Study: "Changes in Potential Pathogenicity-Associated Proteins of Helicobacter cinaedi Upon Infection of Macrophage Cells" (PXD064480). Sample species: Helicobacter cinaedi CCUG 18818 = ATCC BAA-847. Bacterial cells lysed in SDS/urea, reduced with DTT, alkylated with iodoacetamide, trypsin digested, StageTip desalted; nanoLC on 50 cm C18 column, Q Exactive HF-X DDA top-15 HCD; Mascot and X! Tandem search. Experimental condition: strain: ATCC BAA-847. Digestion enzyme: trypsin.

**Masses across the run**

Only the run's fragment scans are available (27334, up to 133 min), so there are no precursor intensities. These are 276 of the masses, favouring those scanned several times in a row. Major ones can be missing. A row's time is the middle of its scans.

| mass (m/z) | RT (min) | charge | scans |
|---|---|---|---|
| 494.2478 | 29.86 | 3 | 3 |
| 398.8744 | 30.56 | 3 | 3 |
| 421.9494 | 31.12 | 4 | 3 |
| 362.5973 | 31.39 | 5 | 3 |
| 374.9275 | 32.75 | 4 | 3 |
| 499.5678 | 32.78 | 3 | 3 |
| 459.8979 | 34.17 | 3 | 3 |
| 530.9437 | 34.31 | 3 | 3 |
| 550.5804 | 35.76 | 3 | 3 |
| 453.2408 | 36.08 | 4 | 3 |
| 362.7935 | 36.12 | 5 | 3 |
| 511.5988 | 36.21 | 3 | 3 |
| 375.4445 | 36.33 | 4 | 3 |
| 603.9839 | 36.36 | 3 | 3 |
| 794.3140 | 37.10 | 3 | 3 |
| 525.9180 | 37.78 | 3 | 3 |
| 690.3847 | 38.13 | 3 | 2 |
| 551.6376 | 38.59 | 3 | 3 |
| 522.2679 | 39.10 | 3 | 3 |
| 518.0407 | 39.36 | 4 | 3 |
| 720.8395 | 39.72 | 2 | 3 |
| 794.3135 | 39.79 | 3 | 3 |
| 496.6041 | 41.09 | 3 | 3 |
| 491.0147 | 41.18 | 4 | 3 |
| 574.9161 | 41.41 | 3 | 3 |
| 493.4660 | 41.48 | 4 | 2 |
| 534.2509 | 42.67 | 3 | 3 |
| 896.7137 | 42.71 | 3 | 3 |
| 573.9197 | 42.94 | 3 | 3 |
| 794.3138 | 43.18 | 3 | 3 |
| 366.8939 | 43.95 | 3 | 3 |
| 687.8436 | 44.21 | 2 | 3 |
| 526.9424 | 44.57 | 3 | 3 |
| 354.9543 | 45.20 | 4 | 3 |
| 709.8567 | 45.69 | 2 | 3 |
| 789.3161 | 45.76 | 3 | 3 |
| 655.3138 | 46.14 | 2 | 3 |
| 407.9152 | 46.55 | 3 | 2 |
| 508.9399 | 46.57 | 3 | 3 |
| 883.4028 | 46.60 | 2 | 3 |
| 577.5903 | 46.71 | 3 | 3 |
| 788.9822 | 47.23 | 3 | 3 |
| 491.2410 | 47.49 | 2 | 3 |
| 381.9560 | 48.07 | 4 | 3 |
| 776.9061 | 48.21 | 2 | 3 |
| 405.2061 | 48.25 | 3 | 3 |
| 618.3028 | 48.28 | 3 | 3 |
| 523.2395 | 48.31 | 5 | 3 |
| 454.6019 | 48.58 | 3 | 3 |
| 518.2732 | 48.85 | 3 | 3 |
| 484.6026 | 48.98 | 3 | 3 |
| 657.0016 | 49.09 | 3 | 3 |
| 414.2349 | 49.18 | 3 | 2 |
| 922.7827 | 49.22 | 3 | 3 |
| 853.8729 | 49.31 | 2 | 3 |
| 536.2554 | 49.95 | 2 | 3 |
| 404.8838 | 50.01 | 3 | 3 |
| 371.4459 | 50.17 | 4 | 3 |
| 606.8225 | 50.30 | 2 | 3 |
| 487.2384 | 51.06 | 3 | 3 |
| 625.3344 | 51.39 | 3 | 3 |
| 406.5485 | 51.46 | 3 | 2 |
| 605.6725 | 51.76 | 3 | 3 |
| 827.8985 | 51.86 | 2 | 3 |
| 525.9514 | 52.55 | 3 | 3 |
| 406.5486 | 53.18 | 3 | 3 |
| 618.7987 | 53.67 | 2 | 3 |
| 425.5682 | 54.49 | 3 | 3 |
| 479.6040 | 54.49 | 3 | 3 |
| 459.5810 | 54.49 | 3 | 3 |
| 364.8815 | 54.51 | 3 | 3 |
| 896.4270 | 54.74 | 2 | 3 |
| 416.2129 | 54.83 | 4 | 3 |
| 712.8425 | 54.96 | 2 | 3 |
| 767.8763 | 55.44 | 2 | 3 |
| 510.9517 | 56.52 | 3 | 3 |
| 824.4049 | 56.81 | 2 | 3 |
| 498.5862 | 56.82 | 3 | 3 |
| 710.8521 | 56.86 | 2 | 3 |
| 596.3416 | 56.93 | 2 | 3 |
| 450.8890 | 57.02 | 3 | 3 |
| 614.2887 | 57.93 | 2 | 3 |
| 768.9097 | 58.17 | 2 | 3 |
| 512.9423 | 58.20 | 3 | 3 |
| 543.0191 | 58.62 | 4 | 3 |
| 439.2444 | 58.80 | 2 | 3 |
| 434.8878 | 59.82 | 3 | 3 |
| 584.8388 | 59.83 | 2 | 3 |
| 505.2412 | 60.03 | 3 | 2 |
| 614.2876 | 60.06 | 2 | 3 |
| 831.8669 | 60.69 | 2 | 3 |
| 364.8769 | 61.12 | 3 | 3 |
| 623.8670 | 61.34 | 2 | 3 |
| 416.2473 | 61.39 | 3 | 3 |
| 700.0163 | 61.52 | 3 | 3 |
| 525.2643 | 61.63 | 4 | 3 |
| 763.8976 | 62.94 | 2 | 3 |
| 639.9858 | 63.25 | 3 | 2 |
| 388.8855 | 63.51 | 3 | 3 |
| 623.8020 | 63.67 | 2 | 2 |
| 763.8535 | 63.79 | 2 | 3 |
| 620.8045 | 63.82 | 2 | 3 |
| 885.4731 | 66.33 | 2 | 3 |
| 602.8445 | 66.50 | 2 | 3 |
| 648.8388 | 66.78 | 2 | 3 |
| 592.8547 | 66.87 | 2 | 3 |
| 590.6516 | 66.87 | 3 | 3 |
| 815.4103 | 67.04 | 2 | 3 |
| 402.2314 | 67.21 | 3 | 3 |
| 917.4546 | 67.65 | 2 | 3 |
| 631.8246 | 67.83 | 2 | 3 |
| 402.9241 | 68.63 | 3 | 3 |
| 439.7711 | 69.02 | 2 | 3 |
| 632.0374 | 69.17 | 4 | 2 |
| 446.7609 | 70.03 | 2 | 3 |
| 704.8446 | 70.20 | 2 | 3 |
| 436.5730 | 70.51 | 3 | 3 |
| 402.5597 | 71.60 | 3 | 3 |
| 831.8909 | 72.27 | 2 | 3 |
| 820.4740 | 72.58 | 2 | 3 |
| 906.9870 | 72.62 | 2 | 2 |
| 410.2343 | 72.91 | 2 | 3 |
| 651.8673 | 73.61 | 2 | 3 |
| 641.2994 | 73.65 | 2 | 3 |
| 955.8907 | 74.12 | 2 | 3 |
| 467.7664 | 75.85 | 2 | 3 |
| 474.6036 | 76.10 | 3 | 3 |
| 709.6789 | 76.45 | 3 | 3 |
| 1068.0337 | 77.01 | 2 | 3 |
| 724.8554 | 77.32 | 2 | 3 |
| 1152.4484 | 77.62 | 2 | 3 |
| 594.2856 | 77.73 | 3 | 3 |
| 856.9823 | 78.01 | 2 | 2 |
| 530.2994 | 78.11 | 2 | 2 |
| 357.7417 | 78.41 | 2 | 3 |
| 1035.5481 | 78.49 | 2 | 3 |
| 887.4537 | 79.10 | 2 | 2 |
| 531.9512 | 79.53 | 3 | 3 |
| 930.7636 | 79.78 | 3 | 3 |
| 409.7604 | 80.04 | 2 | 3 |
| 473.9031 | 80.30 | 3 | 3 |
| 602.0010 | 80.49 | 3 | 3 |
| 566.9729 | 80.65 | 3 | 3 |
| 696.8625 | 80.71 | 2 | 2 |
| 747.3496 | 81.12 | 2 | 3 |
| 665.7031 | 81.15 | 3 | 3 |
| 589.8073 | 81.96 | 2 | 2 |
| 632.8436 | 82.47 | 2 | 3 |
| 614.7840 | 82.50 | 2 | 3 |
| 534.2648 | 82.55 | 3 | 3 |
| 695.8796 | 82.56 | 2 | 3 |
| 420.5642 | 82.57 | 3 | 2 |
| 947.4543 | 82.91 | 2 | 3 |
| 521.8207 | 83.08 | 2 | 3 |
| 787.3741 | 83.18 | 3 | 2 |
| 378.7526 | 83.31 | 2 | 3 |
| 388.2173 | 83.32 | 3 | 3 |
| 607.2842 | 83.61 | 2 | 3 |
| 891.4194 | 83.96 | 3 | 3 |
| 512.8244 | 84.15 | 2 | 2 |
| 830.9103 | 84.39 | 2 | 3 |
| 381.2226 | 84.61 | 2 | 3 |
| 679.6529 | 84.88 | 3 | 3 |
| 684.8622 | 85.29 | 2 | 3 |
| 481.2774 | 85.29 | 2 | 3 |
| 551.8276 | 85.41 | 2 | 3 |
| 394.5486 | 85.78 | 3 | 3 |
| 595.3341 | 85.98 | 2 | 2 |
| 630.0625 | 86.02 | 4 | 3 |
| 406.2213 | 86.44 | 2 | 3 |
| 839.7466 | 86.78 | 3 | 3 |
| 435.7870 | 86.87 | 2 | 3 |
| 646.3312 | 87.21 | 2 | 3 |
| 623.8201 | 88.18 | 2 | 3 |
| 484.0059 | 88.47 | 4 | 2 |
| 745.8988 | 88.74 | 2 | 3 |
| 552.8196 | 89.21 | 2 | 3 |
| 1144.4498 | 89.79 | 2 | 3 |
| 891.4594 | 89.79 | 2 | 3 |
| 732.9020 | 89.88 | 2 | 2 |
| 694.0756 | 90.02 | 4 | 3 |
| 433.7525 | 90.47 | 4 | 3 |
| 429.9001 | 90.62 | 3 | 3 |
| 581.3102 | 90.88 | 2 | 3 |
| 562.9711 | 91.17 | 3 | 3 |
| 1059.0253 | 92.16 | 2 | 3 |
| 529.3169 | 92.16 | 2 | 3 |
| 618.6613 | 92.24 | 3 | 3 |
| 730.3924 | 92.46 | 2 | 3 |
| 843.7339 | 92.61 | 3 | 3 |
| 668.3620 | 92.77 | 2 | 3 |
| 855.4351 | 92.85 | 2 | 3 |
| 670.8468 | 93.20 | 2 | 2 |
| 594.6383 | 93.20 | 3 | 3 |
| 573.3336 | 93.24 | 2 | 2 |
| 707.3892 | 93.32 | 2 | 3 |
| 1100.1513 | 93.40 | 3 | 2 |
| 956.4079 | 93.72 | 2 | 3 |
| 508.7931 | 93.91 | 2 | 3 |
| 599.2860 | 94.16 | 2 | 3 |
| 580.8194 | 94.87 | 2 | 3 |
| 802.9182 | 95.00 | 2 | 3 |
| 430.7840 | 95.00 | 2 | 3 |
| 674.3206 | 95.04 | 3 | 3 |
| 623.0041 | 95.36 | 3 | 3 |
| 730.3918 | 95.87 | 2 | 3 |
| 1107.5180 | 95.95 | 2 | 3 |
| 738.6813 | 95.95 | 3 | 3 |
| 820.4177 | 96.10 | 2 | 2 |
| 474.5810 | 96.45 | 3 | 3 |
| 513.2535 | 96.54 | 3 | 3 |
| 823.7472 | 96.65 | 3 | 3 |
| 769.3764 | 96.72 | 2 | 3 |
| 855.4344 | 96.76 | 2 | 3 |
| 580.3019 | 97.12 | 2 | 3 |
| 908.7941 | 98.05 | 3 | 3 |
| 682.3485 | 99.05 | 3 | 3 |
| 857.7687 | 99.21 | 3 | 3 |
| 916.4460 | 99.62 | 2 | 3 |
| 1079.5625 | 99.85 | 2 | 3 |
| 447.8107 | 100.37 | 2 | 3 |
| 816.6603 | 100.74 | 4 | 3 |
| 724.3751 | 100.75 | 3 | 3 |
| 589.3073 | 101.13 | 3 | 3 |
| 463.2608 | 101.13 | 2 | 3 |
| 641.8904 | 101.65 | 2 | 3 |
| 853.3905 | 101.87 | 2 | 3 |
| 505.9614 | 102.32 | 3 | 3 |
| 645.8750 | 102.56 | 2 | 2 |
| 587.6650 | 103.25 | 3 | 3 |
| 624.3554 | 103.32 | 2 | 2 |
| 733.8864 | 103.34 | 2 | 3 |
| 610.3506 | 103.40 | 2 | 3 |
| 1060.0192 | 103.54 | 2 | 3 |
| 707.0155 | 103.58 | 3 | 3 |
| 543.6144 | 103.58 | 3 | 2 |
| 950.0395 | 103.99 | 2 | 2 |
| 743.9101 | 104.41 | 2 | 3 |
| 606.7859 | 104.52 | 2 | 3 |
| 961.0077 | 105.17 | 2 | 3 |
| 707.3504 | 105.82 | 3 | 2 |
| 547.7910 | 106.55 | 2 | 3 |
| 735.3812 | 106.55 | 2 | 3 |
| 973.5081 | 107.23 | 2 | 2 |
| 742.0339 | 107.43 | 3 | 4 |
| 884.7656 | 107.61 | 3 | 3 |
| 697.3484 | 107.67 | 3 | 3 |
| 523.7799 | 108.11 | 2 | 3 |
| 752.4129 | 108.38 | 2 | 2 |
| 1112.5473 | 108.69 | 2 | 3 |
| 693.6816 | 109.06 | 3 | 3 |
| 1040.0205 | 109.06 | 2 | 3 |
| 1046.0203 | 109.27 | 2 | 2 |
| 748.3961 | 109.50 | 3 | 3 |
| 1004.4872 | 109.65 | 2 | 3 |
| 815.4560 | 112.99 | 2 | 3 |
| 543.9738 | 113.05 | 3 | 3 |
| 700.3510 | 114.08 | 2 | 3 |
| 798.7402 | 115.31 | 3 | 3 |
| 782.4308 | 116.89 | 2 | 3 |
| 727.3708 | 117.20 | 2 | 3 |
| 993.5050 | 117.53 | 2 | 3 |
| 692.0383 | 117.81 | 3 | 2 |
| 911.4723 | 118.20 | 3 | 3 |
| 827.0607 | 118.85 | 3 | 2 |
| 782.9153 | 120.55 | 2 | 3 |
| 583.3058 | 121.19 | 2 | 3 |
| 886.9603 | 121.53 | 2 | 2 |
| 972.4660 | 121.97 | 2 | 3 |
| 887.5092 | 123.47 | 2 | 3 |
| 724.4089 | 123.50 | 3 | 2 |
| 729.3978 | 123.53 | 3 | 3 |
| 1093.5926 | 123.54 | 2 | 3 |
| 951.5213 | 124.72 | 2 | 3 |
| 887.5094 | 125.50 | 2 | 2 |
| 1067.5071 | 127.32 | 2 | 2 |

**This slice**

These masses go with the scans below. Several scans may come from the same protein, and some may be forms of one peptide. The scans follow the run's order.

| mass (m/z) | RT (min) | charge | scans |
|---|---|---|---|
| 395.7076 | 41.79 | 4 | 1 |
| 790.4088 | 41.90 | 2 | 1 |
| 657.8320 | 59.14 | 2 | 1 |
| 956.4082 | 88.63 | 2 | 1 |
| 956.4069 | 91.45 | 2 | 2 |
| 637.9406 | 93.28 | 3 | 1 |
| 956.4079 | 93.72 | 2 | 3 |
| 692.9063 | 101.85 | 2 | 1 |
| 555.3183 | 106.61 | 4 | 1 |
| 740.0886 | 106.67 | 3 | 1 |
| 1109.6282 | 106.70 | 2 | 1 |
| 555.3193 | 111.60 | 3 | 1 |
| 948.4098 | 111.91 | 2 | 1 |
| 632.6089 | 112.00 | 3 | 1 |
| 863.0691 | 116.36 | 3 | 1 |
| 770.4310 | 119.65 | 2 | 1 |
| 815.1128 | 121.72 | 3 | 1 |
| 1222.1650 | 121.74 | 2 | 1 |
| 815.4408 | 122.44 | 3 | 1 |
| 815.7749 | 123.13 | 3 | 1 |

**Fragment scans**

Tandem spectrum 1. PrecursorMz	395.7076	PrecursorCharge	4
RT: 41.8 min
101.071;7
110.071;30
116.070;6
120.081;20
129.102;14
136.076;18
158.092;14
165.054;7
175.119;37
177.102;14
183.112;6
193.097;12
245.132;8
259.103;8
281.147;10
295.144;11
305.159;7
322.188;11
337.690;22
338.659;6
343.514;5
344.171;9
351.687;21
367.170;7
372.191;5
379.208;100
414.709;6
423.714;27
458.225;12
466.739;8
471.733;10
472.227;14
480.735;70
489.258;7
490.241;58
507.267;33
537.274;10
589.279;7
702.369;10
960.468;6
Leading candidate: HKDHALSGNLQGFR
Match probability: 0.99
Peak assignments: 101.071 is imm. Q, 110.071 is imm. H, 120.081 is imm. F, 158.092 is y1-NH3, 175.119 is y1, 259.103 is int SGN, 295.144 is b5++, 305.159 is y2-NH3, 322.188 is y2, 351.687 is b6++, 379.208 is y3, 414.709 is b8-H2O++, 423.714 is b8++, 471.733 is b9-H2O++, 472.227 is b9-NH3++, 480.735 is b9++, 489.258 is y4-H2O, 490.241 is y4-NH3, 507.267 is y4, 537.274 is b10++, 589.279 is b5, 702.369 is b6, 960.468 is b9

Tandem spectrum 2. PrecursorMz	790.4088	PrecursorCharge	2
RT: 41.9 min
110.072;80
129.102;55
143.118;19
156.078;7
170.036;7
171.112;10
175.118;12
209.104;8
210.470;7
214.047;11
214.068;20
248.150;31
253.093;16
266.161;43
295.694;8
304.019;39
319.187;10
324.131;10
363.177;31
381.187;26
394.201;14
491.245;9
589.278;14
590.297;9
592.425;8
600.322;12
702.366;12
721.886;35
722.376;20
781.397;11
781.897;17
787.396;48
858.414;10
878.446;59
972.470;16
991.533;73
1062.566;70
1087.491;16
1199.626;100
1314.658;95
Same neutral mass as scan 1, in a different charge state and at about the same time. Shared peaks include that scan's b5, b6 and y1.
Leading candidate: HKDHALSGNLQGFR
Match probability: 0.99
Peak assignments: 110.072 is imm. H, 175.118 is y1, 209.104 is int HA, 248.150 is b2-H2O, 253.093 is int DH, 266.161 is b2, 324.131 is int DHA, 363.177 is b3-H2O, 381.187 is b3, 589.278 is b5, 600.322 is y11++, 702.366 is b6, 721.886 is y13++, 781.397 is prec-H2O++, 781.897 is prec-NH3++, 878.446 is y8, 991.533 is y9, 1062.566 is y10, 1199.626 is y11, 1314.658 is y12

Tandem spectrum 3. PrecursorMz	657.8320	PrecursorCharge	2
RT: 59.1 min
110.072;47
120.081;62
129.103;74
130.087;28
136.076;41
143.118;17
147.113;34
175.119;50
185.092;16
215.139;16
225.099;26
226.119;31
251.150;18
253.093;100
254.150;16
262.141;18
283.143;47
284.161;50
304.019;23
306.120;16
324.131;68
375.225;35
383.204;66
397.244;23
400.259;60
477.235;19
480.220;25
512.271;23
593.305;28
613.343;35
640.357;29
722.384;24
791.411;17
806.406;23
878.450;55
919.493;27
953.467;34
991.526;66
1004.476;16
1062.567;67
Relative to scan 2, this peptide measures about 265.15 Da lighter. Shared peaks include that scan's y1, y8, y9 and y10. Shifted by that mass: scan 2's b5 to 324.131 (b3 here).
Leading candidate: DHALSGNLQGFR
Match probability: 0.90
Peak assignments: 110.072 is imm. H, 120.081 is imm. F, 175.119 is y1, 225.099 is a2, 253.093 is b2, 306.120 is b3-H2O, 324.131 is b3, 791.411 is y7, 878.450 is y8, 991.526 is y9, 1062.567 is y10

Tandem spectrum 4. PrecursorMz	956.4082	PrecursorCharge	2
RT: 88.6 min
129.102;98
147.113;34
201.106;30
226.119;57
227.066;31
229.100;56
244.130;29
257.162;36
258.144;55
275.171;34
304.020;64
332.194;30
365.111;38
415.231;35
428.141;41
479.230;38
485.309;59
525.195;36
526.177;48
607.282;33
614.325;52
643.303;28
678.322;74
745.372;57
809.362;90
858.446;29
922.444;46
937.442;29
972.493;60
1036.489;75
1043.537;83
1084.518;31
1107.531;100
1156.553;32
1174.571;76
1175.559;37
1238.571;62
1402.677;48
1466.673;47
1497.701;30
Leading candidate: EDSNPMMANLMAQM[Oxidation]GQK
Match probability: 0.99
Peak assignments: 129.102 is y1-H2O, 147.113 is y1, 201.106 is int PM-CO, 227.066 is b2-H2O, 229.100 is int PM, 257.162 is y2-H2O, 258.144 is y2-NH3, 275.171 is y2, 332.194 is y3, 415.231 is y4-CH4SO, 428.141 is b4-H2O, 479.230 is y4, 525.195 is b5-H2O, 526.177 is b5-NH3, 607.282 is y5, 614.325 is y6-CH4SO, 678.322 is y6, 809.362 is y7, 858.446 is y8-CH4SO, 922.444 is y8, 972.493 is y9-CH4SO, 1036.489 is y9, 1043.537 is y10-CH4SO, 1107.531 is y10, 1238.571 is y11, 1466.673 is y13
Likely co-fragmented peptide: VADKGGDIAFAEMTMVQK/2 at m/z 955.97, with 643.303 is b7, 937.442 is y8, 1084.518 is y9, 1174.571 is b12, 1497.701 is y14

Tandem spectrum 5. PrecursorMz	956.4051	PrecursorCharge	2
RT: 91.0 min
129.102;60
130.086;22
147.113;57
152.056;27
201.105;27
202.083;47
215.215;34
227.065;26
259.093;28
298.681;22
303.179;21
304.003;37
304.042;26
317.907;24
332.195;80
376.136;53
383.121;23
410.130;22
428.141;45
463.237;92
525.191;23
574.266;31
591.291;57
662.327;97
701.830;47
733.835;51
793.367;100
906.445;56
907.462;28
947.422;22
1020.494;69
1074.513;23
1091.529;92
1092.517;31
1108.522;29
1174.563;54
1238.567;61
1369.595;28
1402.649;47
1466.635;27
The same precursor as scan 4, but 2 min later. A modification may sit on another residue here, which would move the fragments between the two sites. Shared peaks include scan 4's y1, y3 and y11.
Leading candidate: EDSNPMM[Oxidation]ANLMAQMGQK
Match probability: 0.95
Peak assignments: 129.102 is y1-H2O, 130.086 is y1-NH3, 147.113 is y1, 202.083 is int SN, 227.065 is b2-H2O, 332.195 is y3, 376.136 is int PMM[Oxidation], 428.141 is b4-H2O, 463.237 is y4, 525.191 is b5-H2O, 574.266 is y5-NH3, 591.291 is y5, 662.327 is y6, 701.830 is y13-CH4SO++, 733.835 is y13++, 793.367 is y7, 906.445 is y8, 1020.494 is y9, 1074.513 is y10-NH3, 1091.529 is y10, 1174.563 is y11-CH4SO, 1238.567 is y11, 1369.595 is y12

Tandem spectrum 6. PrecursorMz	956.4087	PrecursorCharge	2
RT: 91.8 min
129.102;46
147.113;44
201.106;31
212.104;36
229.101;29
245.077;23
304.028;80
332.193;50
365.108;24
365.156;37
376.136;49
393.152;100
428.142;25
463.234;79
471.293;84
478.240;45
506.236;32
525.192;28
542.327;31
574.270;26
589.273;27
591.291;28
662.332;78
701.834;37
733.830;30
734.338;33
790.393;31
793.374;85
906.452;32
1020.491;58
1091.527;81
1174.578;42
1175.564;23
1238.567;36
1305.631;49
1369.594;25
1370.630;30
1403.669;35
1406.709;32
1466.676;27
The same precursor as scan 4, but 3 min later. A modification may sit on another residue here, which would move the fragments between the two sites. The peaks in common include scan 4's y1, y3, y11 and y13.
Leading candidate: EDSNPMM[Oxidation]ANLMAQMGQK
Match probability: 0.95
Peak assignments: 129.102 is y1-H2O, 147.113 is y1, 201.106 is int PM-CO, 212.104 is int NP, 229.101 is int PM, 245.077 is b2, 332.193 is y3, 376.136 is int PMM[Oxidation], 428.142 is b4-H2O, 463.234 is y4, 525.192 is b5-H2O, 574.270 is y5-NH3, 591.291 is y5, 662.332 is y6, 701.834 is y13-CH4SO++, 733.830 is y13++, 734.338 is y13++ isotope, 793.374 is y7, 906.452 is y8, 1020.491 is y9, 1091.527 is y10, 1174.578 is y11-CH4SO, 1238.567 is y11, 1369.594 is y12, 1466.676 is y13

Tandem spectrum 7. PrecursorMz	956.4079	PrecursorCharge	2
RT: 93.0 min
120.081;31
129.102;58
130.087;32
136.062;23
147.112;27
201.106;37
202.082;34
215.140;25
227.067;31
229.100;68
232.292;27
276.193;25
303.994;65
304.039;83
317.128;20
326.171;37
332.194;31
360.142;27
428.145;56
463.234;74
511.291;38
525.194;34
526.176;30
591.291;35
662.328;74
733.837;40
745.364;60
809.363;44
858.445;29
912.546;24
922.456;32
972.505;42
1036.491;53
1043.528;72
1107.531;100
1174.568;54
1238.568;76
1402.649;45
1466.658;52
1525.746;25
Same precursor as scan 4, but 4 min later. A modification may sit on another residue here, which would move the fragments between the two sites. Recurring here: that scan's y1, y3, y7, y8, y9, y10, y11 and y13.
Leading candidate: EDSNPMMANLM[Oxidation]AQMGQK
Match probability: 0.99
Peak assignments: 129.102 is y1-H2O, 130.087 is y1-NH3, 147.112 is y1, 201.106 is int PM-CO, 202.082 is int SN, 227.067 is b2-H2O, 229.100 is int PM, 317.128 is int MAN, 332.194 is y3, 360.142 is int PMM, 428.145 is b4-H2O, 463.234 is y4, 525.194 is b5-H2O, 526.176 is b5-NH3, 591.291 is y5, 662.328 is y6, 733.837 is y13++, 745.364 is y7-CH4SO, 809.363 is y7, 858.445 is y8-CH4SO, 922.456 is y8, 1036.491 is y9, 1043.528 is y10-CH4SO, 1107.531 is y10, 1174.568 is y11-CH4SO, 1238.568 is y11, 1466.658 is y13

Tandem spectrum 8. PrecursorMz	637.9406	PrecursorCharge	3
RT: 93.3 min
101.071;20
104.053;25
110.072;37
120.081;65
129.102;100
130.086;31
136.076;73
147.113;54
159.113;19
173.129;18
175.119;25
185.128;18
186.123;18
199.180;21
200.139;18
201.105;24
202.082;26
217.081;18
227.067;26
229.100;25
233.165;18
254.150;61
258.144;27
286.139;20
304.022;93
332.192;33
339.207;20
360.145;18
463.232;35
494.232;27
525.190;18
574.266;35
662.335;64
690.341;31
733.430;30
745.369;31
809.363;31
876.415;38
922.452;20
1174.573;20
Same neutral mass as scan 7, in a different charge state and at about the same time. The peaks in common include scan 7's y1, y3, y4, y6, y7 and y8.
Leading candidate: EDSNPMMANLM[Oxidation]AQMGQK
Match probability: 0.90
Peak assignments: 101.071 is imm. Q, 104.053 is imm. M, 129.102 is y1-H2O, 130.086 is y1-NH3, 147.113 is y1, 217.081 is a2, 227.067 is b2-H2O, 258.144 is y2-NH3, 332.192 is y3, 463.232 is y4, 525.190 is b5-H2O, 574.266 is y5-NH3, 662.335 is y6, 745.369 is y7-CH4SO, 809.363 is y7, 922.452 is y8, 1174.573 is y11-CH4SO

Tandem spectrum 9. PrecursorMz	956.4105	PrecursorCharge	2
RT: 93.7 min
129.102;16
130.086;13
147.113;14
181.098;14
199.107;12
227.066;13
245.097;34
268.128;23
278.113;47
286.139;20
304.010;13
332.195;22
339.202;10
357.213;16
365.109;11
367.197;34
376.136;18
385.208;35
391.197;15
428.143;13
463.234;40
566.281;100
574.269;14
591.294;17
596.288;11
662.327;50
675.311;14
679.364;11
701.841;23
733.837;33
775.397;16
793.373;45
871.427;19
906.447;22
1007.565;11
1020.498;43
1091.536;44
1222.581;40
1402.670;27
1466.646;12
The same precursor as scan 6, but 2 min later. A modification may sit on another residue here, which would move the fragments between the two sites. The peaks in common include that scan's y5, y6, y7, y8, y9, y10, y13 and y13++.
Leading candidate: EDSNPM[Oxidation]MANLMAQMGQK
Match probability: 0.95
Peak assignments: 129.102 is y1-H2O, 130.086 is y1-NH3, 147.113 is y1, 227.066 is b2-H2O, 245.097 is int PM[Oxidation], 332.195 is y3, 376.136 is int PM[Oxidation]M, 428.143 is b4-H2O, 463.234 is y4, 574.269 is y5-NH3, 591.294 is y5, 662.327 is y6, 701.841 is y13-CH4SO++, 733.837 is y13++, 793.373 is y7, 906.447 is y8, 1020.498 is y9, 1091.536 is y10, 1222.581 is y11, 1402.670 is y13-CH4SO, 1466.646 is y13

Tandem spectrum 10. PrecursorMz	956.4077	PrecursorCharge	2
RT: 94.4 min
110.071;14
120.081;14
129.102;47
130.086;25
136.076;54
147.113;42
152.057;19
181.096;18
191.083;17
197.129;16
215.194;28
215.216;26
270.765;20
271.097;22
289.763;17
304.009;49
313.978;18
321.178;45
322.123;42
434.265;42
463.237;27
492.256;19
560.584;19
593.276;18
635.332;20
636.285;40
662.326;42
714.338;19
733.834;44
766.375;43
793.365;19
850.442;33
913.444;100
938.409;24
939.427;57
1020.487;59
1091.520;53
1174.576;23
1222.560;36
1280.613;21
The same precursor as scan 7. A modification may sit on another residue here, which would move the fragments between the two sites. Shared peaks include scan 7's y1, y4, y6 and y13++.
Leading candidate: EDSNPM[Oxidation]MANLMAQMGQK
Match probability: 0.95
Peak assignments: 129.102 is y1-H2O, 130.086 is y1-NH3, 147.113 is y1, 463.237 is y4, 662.326 is y6, 733.834 is y13++, 793.365 is y7, 1020.487 is y9, 1091.520 is y10, 1222.560 is y11

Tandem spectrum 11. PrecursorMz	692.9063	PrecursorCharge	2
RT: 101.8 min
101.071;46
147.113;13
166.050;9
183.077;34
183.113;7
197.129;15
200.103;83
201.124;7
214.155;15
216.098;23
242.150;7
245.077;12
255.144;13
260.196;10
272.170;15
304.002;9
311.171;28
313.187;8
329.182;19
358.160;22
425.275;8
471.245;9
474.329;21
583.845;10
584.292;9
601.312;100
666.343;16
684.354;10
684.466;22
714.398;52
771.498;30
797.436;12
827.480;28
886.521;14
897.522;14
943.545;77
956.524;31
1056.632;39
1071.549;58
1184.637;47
Leading candidate: LSQLGDSPITLIK
Match probability: 0.99
Peak assignments: 101.071 is imm. Q, 147.113 is y1, 183.113 is b2-H2O, 201.124 is b2, 260.196 is y2, 311.171 is b3-H2O, 329.182 is b3, 425.275 is int PITL, 474.329 is y4, 583.845 is y11-H2O++, 684.466 is y6, 771.498 is y7, 886.521 is y8, 943.545 is y9, 1056.632 is y10
Likely co-fragmented peptide: AQIDEILPTMPR/2 at m/z 692.37, with 200.103 is b2, 272.170 is y2, 313.187 is b3, 601.312 is y5, 714.398 is y6, 827.480 is y7, 956.524 is y8, 1071.549 is y9, 1184.637 is y10

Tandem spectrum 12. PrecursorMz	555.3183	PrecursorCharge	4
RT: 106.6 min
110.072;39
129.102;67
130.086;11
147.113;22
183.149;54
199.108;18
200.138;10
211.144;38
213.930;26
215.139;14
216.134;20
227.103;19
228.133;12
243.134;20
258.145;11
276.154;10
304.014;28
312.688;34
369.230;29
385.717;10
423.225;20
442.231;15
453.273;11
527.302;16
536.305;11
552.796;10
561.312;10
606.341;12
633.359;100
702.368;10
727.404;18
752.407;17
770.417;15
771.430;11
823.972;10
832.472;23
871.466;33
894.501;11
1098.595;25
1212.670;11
Leading candidate: LPESKPILELNITHPLFEK
Match probability: 0.99
Peak assignments: 110.072 is imm. H, 129.102 is y1-H2O, 130.086 is y1-NH3, 147.113 is y1, 183.149 is a2, 199.108 is int PE-CO, 200.138 is int LN-CO, 211.144 is b2, 215.139 is int IT, 216.134 is int SK, 227.103 is int PE, 228.133 is int LN, 243.134 is int LE, 258.145 is y2-H2O, 276.154 is y2, 385.717 is y6++, 423.225 is y3, 442.231 is int PESK, 453.273 is int PILE, 536.305 is y4, 606.341 is y10++, 633.359 is y5, 727.404 is y12++, 752.407 is y6-H2O, 770.417 is y6, 832.472 is y14++, 871.466 is y7, 1098.595 is y9

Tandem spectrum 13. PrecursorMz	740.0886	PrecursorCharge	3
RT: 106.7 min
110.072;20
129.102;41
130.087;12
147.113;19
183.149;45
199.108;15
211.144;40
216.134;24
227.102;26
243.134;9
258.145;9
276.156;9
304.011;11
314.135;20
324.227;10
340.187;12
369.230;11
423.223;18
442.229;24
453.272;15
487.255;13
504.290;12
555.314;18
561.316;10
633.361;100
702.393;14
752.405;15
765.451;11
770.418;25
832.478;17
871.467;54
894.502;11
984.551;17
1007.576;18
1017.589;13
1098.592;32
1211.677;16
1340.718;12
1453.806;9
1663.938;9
The same neutral mass as scan 12, at another charge and at about the same time. Shared peaks include scan 12's y1, y2, y3, y5, y6, y7, y9 and y14++.
Leading candidate: LPESKPILELNITHPLFEK
Match probability: 0.99
Peak assignments: 110.072 is imm. H, 129.102 is y1-H2O, 130.087 is y1-NH3, 147.113 is y1, 183.149 is a2, 199.108 is int PE-CO, 211.144 is b2, 216.134 is int SK, 227.102 is int PE, 243.134 is int LE, 258.145 is y2-H2O, 276.156 is y2, 314.135 is int PES, 324.227 is int PIL, 340.187 is b3, 423.223 is y3, 442.229 is int PESK, 453.272 is int PILE, 487.255 is int PLFE, 504.290 is b9++, 555.314 is b5, 633.361 is y5, 702.393 is y18+++, 752.405 is y6-H2O, 765.451 is b7, 770.418 is y6, 832.478 is y14++, 871.467 is y7, 984.551 is y8, 1007.576 is b9, 1098.592 is y9, 1211.677 is y10, 1340.718 is y11, 1453.806 is y12, 1663.938 is y14

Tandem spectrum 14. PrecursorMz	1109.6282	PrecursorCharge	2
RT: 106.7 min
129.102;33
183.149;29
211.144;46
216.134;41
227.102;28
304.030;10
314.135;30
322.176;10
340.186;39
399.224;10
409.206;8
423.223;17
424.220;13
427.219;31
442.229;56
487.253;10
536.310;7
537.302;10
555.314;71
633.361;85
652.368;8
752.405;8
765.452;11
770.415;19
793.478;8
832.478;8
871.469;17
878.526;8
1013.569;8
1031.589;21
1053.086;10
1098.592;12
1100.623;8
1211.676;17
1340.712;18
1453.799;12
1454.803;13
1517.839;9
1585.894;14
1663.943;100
Same neutral mass as scan 13, in a different charge state and at about the same time. Shared peaks include scan 13's y6, y7, y9, y10, y11, y12, y14 and y14++.
Leading candidate: LPESKPILELNITHPLFEK
Match probability: 0.99
Peak assignments: 129.102 is y1-H2O, 183.149 is a2, 211.144 is b2, 216.134 is int SK, 227.102 is int PE, 314.135 is int PES, 322.176 is b3-H2O, 340.186 is b3, 399.224 is a4, 409.206 is b4-H2O, 423.223 is y3, 427.219 is b4, 442.229 is int PESK, 487.253 is int PLFE, 536.310 is y4, 537.302 is b5-H2O, 555.314 is b5, 633.361 is y5, 652.368 is b6, 752.405 is y6-H2O, 765.452 is b7, 770.415 is y6, 832.478 is y14++, 871.469 is y7, 878.526 is b8, 1053.086 is y18++, 1098.592 is y9, 1100.623 is prec-H2O++, 1211.676 is y10, 1340.712 is y11, 1453.799 is y12, 1454.803 is y12 isotope, 1585.894 is b14, 1663.943 is y14

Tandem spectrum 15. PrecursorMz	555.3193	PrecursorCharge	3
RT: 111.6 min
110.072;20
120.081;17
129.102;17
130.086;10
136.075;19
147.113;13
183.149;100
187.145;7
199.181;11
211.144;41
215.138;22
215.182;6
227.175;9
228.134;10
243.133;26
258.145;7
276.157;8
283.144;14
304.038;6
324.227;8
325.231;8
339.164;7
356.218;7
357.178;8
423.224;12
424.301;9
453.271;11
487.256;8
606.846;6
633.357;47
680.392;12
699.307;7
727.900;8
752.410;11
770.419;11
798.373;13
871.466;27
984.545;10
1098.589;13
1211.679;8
Compared with scan 14, the neutral mass is about 554.31 Da lighter. Shared peaks include scan 14's y3, y5, y6, y7, y9 and y10. Moved by the same mass: scan 14's b7 to 211.144 (b2 here), b8 to 324.227 (b3 here).
Leading candidate: PILELNITHPLFEK
Match probability: 0.99
Peak assignments: 110.072 is imm. H, 120.081 is imm. F, 129.102 is y1-H2O, 130.086 is y1-NH3, 147.113 is y1, 183.149 is a2, 187.145 is int IT-CO, 199.181 is int IL-CO, 211.144 is b2, 215.138 is int IT, 227.175 is int IL, 228.134 is int LN, 243.133 is int LE, 258.145 is y2-H2O, 276.157 is y2, 324.227 is b3, 339.164 is int ELN-H2O, 356.218 is int ILE, 357.178 is int ELN, 423.224 is y3, 453.271 is b4, 487.256 is int PLFE, 633.357 is y5, 680.392 is b6, 752.410 is y6-H2O, 770.419 is y6, 871.466 is y7, 984.545 is y8, 1098.589 is y9, 1211.679 is y10

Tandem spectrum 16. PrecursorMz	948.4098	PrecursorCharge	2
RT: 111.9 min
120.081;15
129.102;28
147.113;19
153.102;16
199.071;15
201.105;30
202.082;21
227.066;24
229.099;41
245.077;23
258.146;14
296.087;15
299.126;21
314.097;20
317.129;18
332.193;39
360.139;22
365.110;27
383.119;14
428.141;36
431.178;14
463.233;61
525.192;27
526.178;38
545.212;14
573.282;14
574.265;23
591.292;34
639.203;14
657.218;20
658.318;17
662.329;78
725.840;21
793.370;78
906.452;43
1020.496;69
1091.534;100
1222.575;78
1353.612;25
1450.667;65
Compared with scan 5, the neutral mass is about 15.99 Da lighter. Recurring here: scan 5's y3, y4, y5, y6, y7, y8, y9 and y10. Moved by the same mass, divided by the ion's charge: scan 5's y11 to 1222.575, y12 to 1353.612, y13++ to 725.840.
Leading candidate: EDSNPMMANLMAQMGQK
Match probability: 0.99
Peak assignments: 129.102 is y1-H2O, 147.113 is y1, 201.105 is int PM-CO, 202.082 is int SN, 227.066 is b2-H2O, 229.099 is int PM, 245.077 is b2, 258.146 is y2-NH3, 314.097 is b3-H2O, 317.129 is int MAN, 332.193 is y3, 360.139 is int PMM, 428.141 is b4-H2O, 431.178 is int PMMA, 463.233 is y4, 525.192 is b5-H2O, 526.178 is b5-NH3, 574.265 is y5-NH3, 591.292 is y5, 657.218 is b6-NH3, 662.329 is y6, 725.840 is y13++, 793.370 is y7, 906.452 is y8, 1020.496 is y9, 1091.534 is y10, 1222.575 is y11, 1353.612 is y12, 1450.667 is y13

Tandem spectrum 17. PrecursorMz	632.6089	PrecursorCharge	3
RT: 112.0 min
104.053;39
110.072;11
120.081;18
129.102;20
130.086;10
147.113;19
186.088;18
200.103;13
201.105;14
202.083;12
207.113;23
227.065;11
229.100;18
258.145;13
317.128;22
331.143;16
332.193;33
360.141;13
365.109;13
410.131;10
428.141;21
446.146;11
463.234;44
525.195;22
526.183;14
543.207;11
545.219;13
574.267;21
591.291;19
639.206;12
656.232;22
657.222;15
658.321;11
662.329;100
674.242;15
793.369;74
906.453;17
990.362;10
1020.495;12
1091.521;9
Same neutral mass as scan 16, at another charge and at about the same time. The peaks in common include scan 16's y3, y4, y5, y6, y7, y8, y9 and y10.
Leading candidate: EDSNPMMANLMAQMGQK
Match probability: 0.99
Peak assignments: 104.053 is imm. M, 129.102 is y1-H2O, 130.086 is y1-NH3, 147.113 is y1, 186.088 is int AN, 200.103 is int AQ, 201.105 is int PM-CO, 202.083 is int SN, 227.065 is b2-H2O, 229.100 is int PM, 258.145 is y2-NH3, 317.128 is int MAN, 331.143 is int MAQ, 332.193 is y3, 360.141 is int PMM, 428.141 is b4-H2O, 446.146 is b4, 463.234 is y4, 525.195 is b5-H2O, 526.183 is b5-NH3, 543.207 is b5, 545.219 is int PMMAN, 574.267 is y5-NH3, 591.291 is y5, 656.232 is b6-H2O, 657.222 is b6-NH3, 662.329 is y6, 674.242 is b6, 793.369 is y7, 906.453 is y8, 990.362 is b9, 1020.495 is y9, 1091.521 is y10

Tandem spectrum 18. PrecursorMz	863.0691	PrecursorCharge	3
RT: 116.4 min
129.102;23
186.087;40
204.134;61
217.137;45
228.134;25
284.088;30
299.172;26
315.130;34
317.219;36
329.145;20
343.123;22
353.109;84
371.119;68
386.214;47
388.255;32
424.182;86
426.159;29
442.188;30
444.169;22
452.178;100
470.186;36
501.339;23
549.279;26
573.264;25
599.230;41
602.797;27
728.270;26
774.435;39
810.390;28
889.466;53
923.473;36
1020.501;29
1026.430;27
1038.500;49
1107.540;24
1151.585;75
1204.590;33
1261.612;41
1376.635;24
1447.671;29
Leading candidate: none found

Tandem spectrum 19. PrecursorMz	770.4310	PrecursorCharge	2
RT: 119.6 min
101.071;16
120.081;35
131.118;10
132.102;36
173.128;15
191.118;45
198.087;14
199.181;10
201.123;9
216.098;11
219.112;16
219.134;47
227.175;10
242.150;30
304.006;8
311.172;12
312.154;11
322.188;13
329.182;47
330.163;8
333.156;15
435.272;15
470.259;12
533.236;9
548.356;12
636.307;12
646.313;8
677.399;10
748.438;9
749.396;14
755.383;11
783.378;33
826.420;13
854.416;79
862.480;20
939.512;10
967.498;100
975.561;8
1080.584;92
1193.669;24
Leading candidate: AFNAELHALLLQSL
Match probability: 0.99
Peak assignments: 101.071 is imm. Q, 120.081 is imm. F, 132.102 is y1, 191.118 is a2, 198.087 is int QS-H2O, 199.181 is int LL-CO, 201.123 is y2-H2O, 216.098 is int QS, 219.112 is b2, 219.134 is y2, 227.175 is int LL, 242.150 is int LQ, 322.188 is int LHA, 329.182 is y3-H2O, 330.163 is y3-NH3, 333.156 is b3, 435.272 is int LHAL, 533.236 is b5, 646.313 is b6, 755.383 is a7, 783.378 is b7, 826.420 is a8, 854.416 is b8, 967.498 is b9, 1080.584 is b10, 1193.669 is b11

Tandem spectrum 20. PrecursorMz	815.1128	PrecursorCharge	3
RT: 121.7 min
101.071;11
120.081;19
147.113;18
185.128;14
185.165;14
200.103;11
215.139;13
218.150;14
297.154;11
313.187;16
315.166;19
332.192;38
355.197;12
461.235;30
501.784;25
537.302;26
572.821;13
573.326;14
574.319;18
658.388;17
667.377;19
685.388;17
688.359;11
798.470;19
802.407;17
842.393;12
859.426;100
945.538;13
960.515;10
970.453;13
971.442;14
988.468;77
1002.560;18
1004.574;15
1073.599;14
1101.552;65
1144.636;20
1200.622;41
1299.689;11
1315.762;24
Leading candidate: IAQSATLLFGAAVVLEGNNLENAK
Match probability: 0.99
Peak assignments: 101.071 is imm. Q, 120.081 is imm. F, 147.113 is y1, 185.128 is b2, 200.103 is int AQ, 215.139 is int TL, 218.150 is y2, 313.187 is b3, 315.166 is y3-NH3, 332.192 is y3, 461.235 is y4, 574.319 is y5, 667.377 is b7-H2O, 685.388 is b7, 688.359 is y6, 798.470 is b8, 802.407 is y7, 842.393 is y8-NH3, 859.426 is y8, 945.538 is b9, 970.453 is y9-H2O, 971.442 is y9-NH3, 988.468 is y9, 1002.560 is b10, 1073.599 is b11, 1101.552 is y10, 1144.636 is b12, 1200.622 is y11, 1299.689 is y12

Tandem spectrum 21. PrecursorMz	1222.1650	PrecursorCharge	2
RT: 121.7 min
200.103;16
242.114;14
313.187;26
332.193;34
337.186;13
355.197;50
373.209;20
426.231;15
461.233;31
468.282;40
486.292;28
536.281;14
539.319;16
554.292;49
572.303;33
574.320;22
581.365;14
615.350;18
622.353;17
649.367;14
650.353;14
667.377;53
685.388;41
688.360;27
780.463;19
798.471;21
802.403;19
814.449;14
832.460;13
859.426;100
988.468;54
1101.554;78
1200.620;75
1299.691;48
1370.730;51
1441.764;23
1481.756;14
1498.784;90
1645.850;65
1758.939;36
Same neutral mass as scan 20, in a different charge state and at about the same time. Recurring here: that scan's y5, y6, y7, y8, y9, y10, y11 and y12.
Leading candidate: IAQSATLLFGAAVVLEGNNLENAK
Match probability: 0.99
Peak assignments: 200.103 is int AQ, 313.187 is b3, 332.193 is y3, 373.209 is int SATL, 461.233 is y4, 554.292 is b6-H2O, 572.303 is b6, 574.320 is y5, 650.353 is y12++, 667.377 is b7-H2O, 685.388 is b7, 688.360 is y6, 780.463 is b8-H2O, 798.471 is b8, 802.403 is y7, 859.426 is y8, 988.468 is y9, 1101.554 is y10, 1200.620 is y11, 1299.691 is y12, 1370.730 is y13, 1441.764 is y14, 1481.756 is y15-NH3, 1498.784 is y15, 1645.850 is y16, 1758.939 is y17

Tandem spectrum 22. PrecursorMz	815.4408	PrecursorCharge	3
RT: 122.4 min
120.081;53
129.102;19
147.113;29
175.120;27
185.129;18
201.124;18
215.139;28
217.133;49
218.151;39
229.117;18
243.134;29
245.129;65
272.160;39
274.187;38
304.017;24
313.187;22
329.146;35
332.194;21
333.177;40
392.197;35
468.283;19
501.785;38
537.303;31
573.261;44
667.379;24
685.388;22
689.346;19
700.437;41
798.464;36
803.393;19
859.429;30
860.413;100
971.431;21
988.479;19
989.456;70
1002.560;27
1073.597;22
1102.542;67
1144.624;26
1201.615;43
Compared with scan 20, this peptide measures about 0.98 Da heavier. Recurring here: scan 20's b3, b7, b8, b10, b11, b12, y1 and y2. Moved by the same mass: that scan's y3 to 333.177, y6 to 689.346, y7 to 803.393, y8 to 860.413, y9 to 989.456.
Leading candidate: IAQSATLLFGAAVVLEGNNLEN[Deamidated]AK
Match probability: 0.80
Other contenders: IAQSATLLFGAAVVLEGNN[Deamidated]LENAK 0.15
Localization is not certain.
Peak assignments for the leading candidate: 120.081 is imm. F, 129.102 is y1-H2O, 147.113 is y1, 185.129 is b2, 201.124 is y2-NH3, 215.139 is int TL, 218.151 is y2, 243.134 is int LE, 313.187 is b3, 333.177 is y3, 667.379 is b7-H2O, 685.388 is b7, 689.346 is y6, 798.464 is b8, 803.393 is y7, 860.413 is y8, 971.431 is y9-H2O, 989.456 is y9, 1002.560 is b10, 1073.597 is b11, 1102.542 is y10, 1144.624 is b12, 1201.615 is y11

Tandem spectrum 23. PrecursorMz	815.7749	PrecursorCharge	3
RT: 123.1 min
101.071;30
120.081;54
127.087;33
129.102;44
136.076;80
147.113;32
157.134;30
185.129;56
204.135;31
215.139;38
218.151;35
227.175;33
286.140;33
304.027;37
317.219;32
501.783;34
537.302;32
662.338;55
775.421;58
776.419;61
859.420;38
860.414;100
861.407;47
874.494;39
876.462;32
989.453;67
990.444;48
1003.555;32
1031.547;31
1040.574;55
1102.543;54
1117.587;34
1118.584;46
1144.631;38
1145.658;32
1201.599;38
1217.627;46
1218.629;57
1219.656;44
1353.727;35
Leading candidate: IAQSATLLFGAAVVLEGNNLEN[Deamidated]AK selected as M+1
Match probability: 0.35
Other contenders: IAQSATLLFGAAVVLEGNN[Deamidated]LENAK selected as M+1 0.20; IAQSATLLFGAAVVLEGN[Deamidated]NLENAK selected as M+1 0.20
Peak assignments for the leading candidate: 101.071 is imm. Q, 120.081 is imm. F, 129.102 is y1-H2O, 147.113 is y1, 157.134 is a2, 185.129 is b2, 218.151 is y2, 860.414 is y8, 989.453 is y9, 1102.543 is y10, 1144.631 is b12, 1201.599 is y11

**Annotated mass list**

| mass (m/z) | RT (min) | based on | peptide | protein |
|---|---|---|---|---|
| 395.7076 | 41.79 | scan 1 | HKDHALSGNLQGFR | Addiction module toxin (A0AAI8QGY2) |
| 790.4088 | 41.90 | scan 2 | HKDHALSGNLQGFR | Addiction module toxin (A0AAI8QGY2) |
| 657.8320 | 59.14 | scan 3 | DHALSGNLQGFR | Addiction module toxin (A0AAI8QGY2) |
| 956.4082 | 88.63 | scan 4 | EDSNPMMANLMAQM[Oxidation]GQK | htpG |
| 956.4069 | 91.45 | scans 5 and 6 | EDSNPMM[Oxidation]ANLMAQMGQK | htpG |
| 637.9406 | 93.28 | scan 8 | EDSNPMMANLM[Oxidation]AQMGQK | htpG |
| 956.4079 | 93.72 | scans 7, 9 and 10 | EDSNPMMANLM[Oxidation]AQMGQK | htpG |
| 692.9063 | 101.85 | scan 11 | LSQLGDSPITLIK | htpG |
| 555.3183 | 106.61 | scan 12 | LPESKPILELNITHPLFEK | htpG |
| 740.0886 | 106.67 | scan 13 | LPESKPILELNITHPLFEK | htpG |
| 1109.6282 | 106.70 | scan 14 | LPESKPILELNITHPLFEK | htpG |
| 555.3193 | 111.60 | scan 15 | PILELNITHPLFEK | htpG |
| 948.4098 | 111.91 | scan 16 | EDSNPMMANLMAQMGQK | htpG |
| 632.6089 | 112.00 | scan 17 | EDSNPMMANLMAQMGQK | htpG |
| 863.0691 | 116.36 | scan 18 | unknown | - |
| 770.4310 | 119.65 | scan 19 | AFNAELHALLLQSL | htpG |
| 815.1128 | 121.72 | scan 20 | IAQSATLLFGAAVVLEGNNLENAK | htpG |
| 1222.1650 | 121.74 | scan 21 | IAQSATLLFGAAVVLEGNNLENAK | htpG |
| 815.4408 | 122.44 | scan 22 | IAQSATLLFGAAVVLEGNNLEN[Deamidated]AK (site uncertain) | htpG |
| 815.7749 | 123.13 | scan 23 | IAQSATLLFGAAVVLEGNNLEN[Deamidated]AK selected as M+1 (only a guess) | htpG, if the peptide is right |

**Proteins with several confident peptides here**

- Scans 1, 2 and 3: 2 peptides of Addiction module toxin (HCBAA847_1928, A0AAI8QGY2). These scans cover residues 42-55 of its 90 residues.
- Scans 4, 5, 6, 7, 8, 9, 10, 11, 12, 13, 14, 15, 16, 17, 19, 20, 21 and 22: 6 peptides of Chaperone protein HtpG (htpG, A0AAI8MM16). These scans cover residues 529-577 and 586-623 of its 623 residues. Scan 23 may belong here too.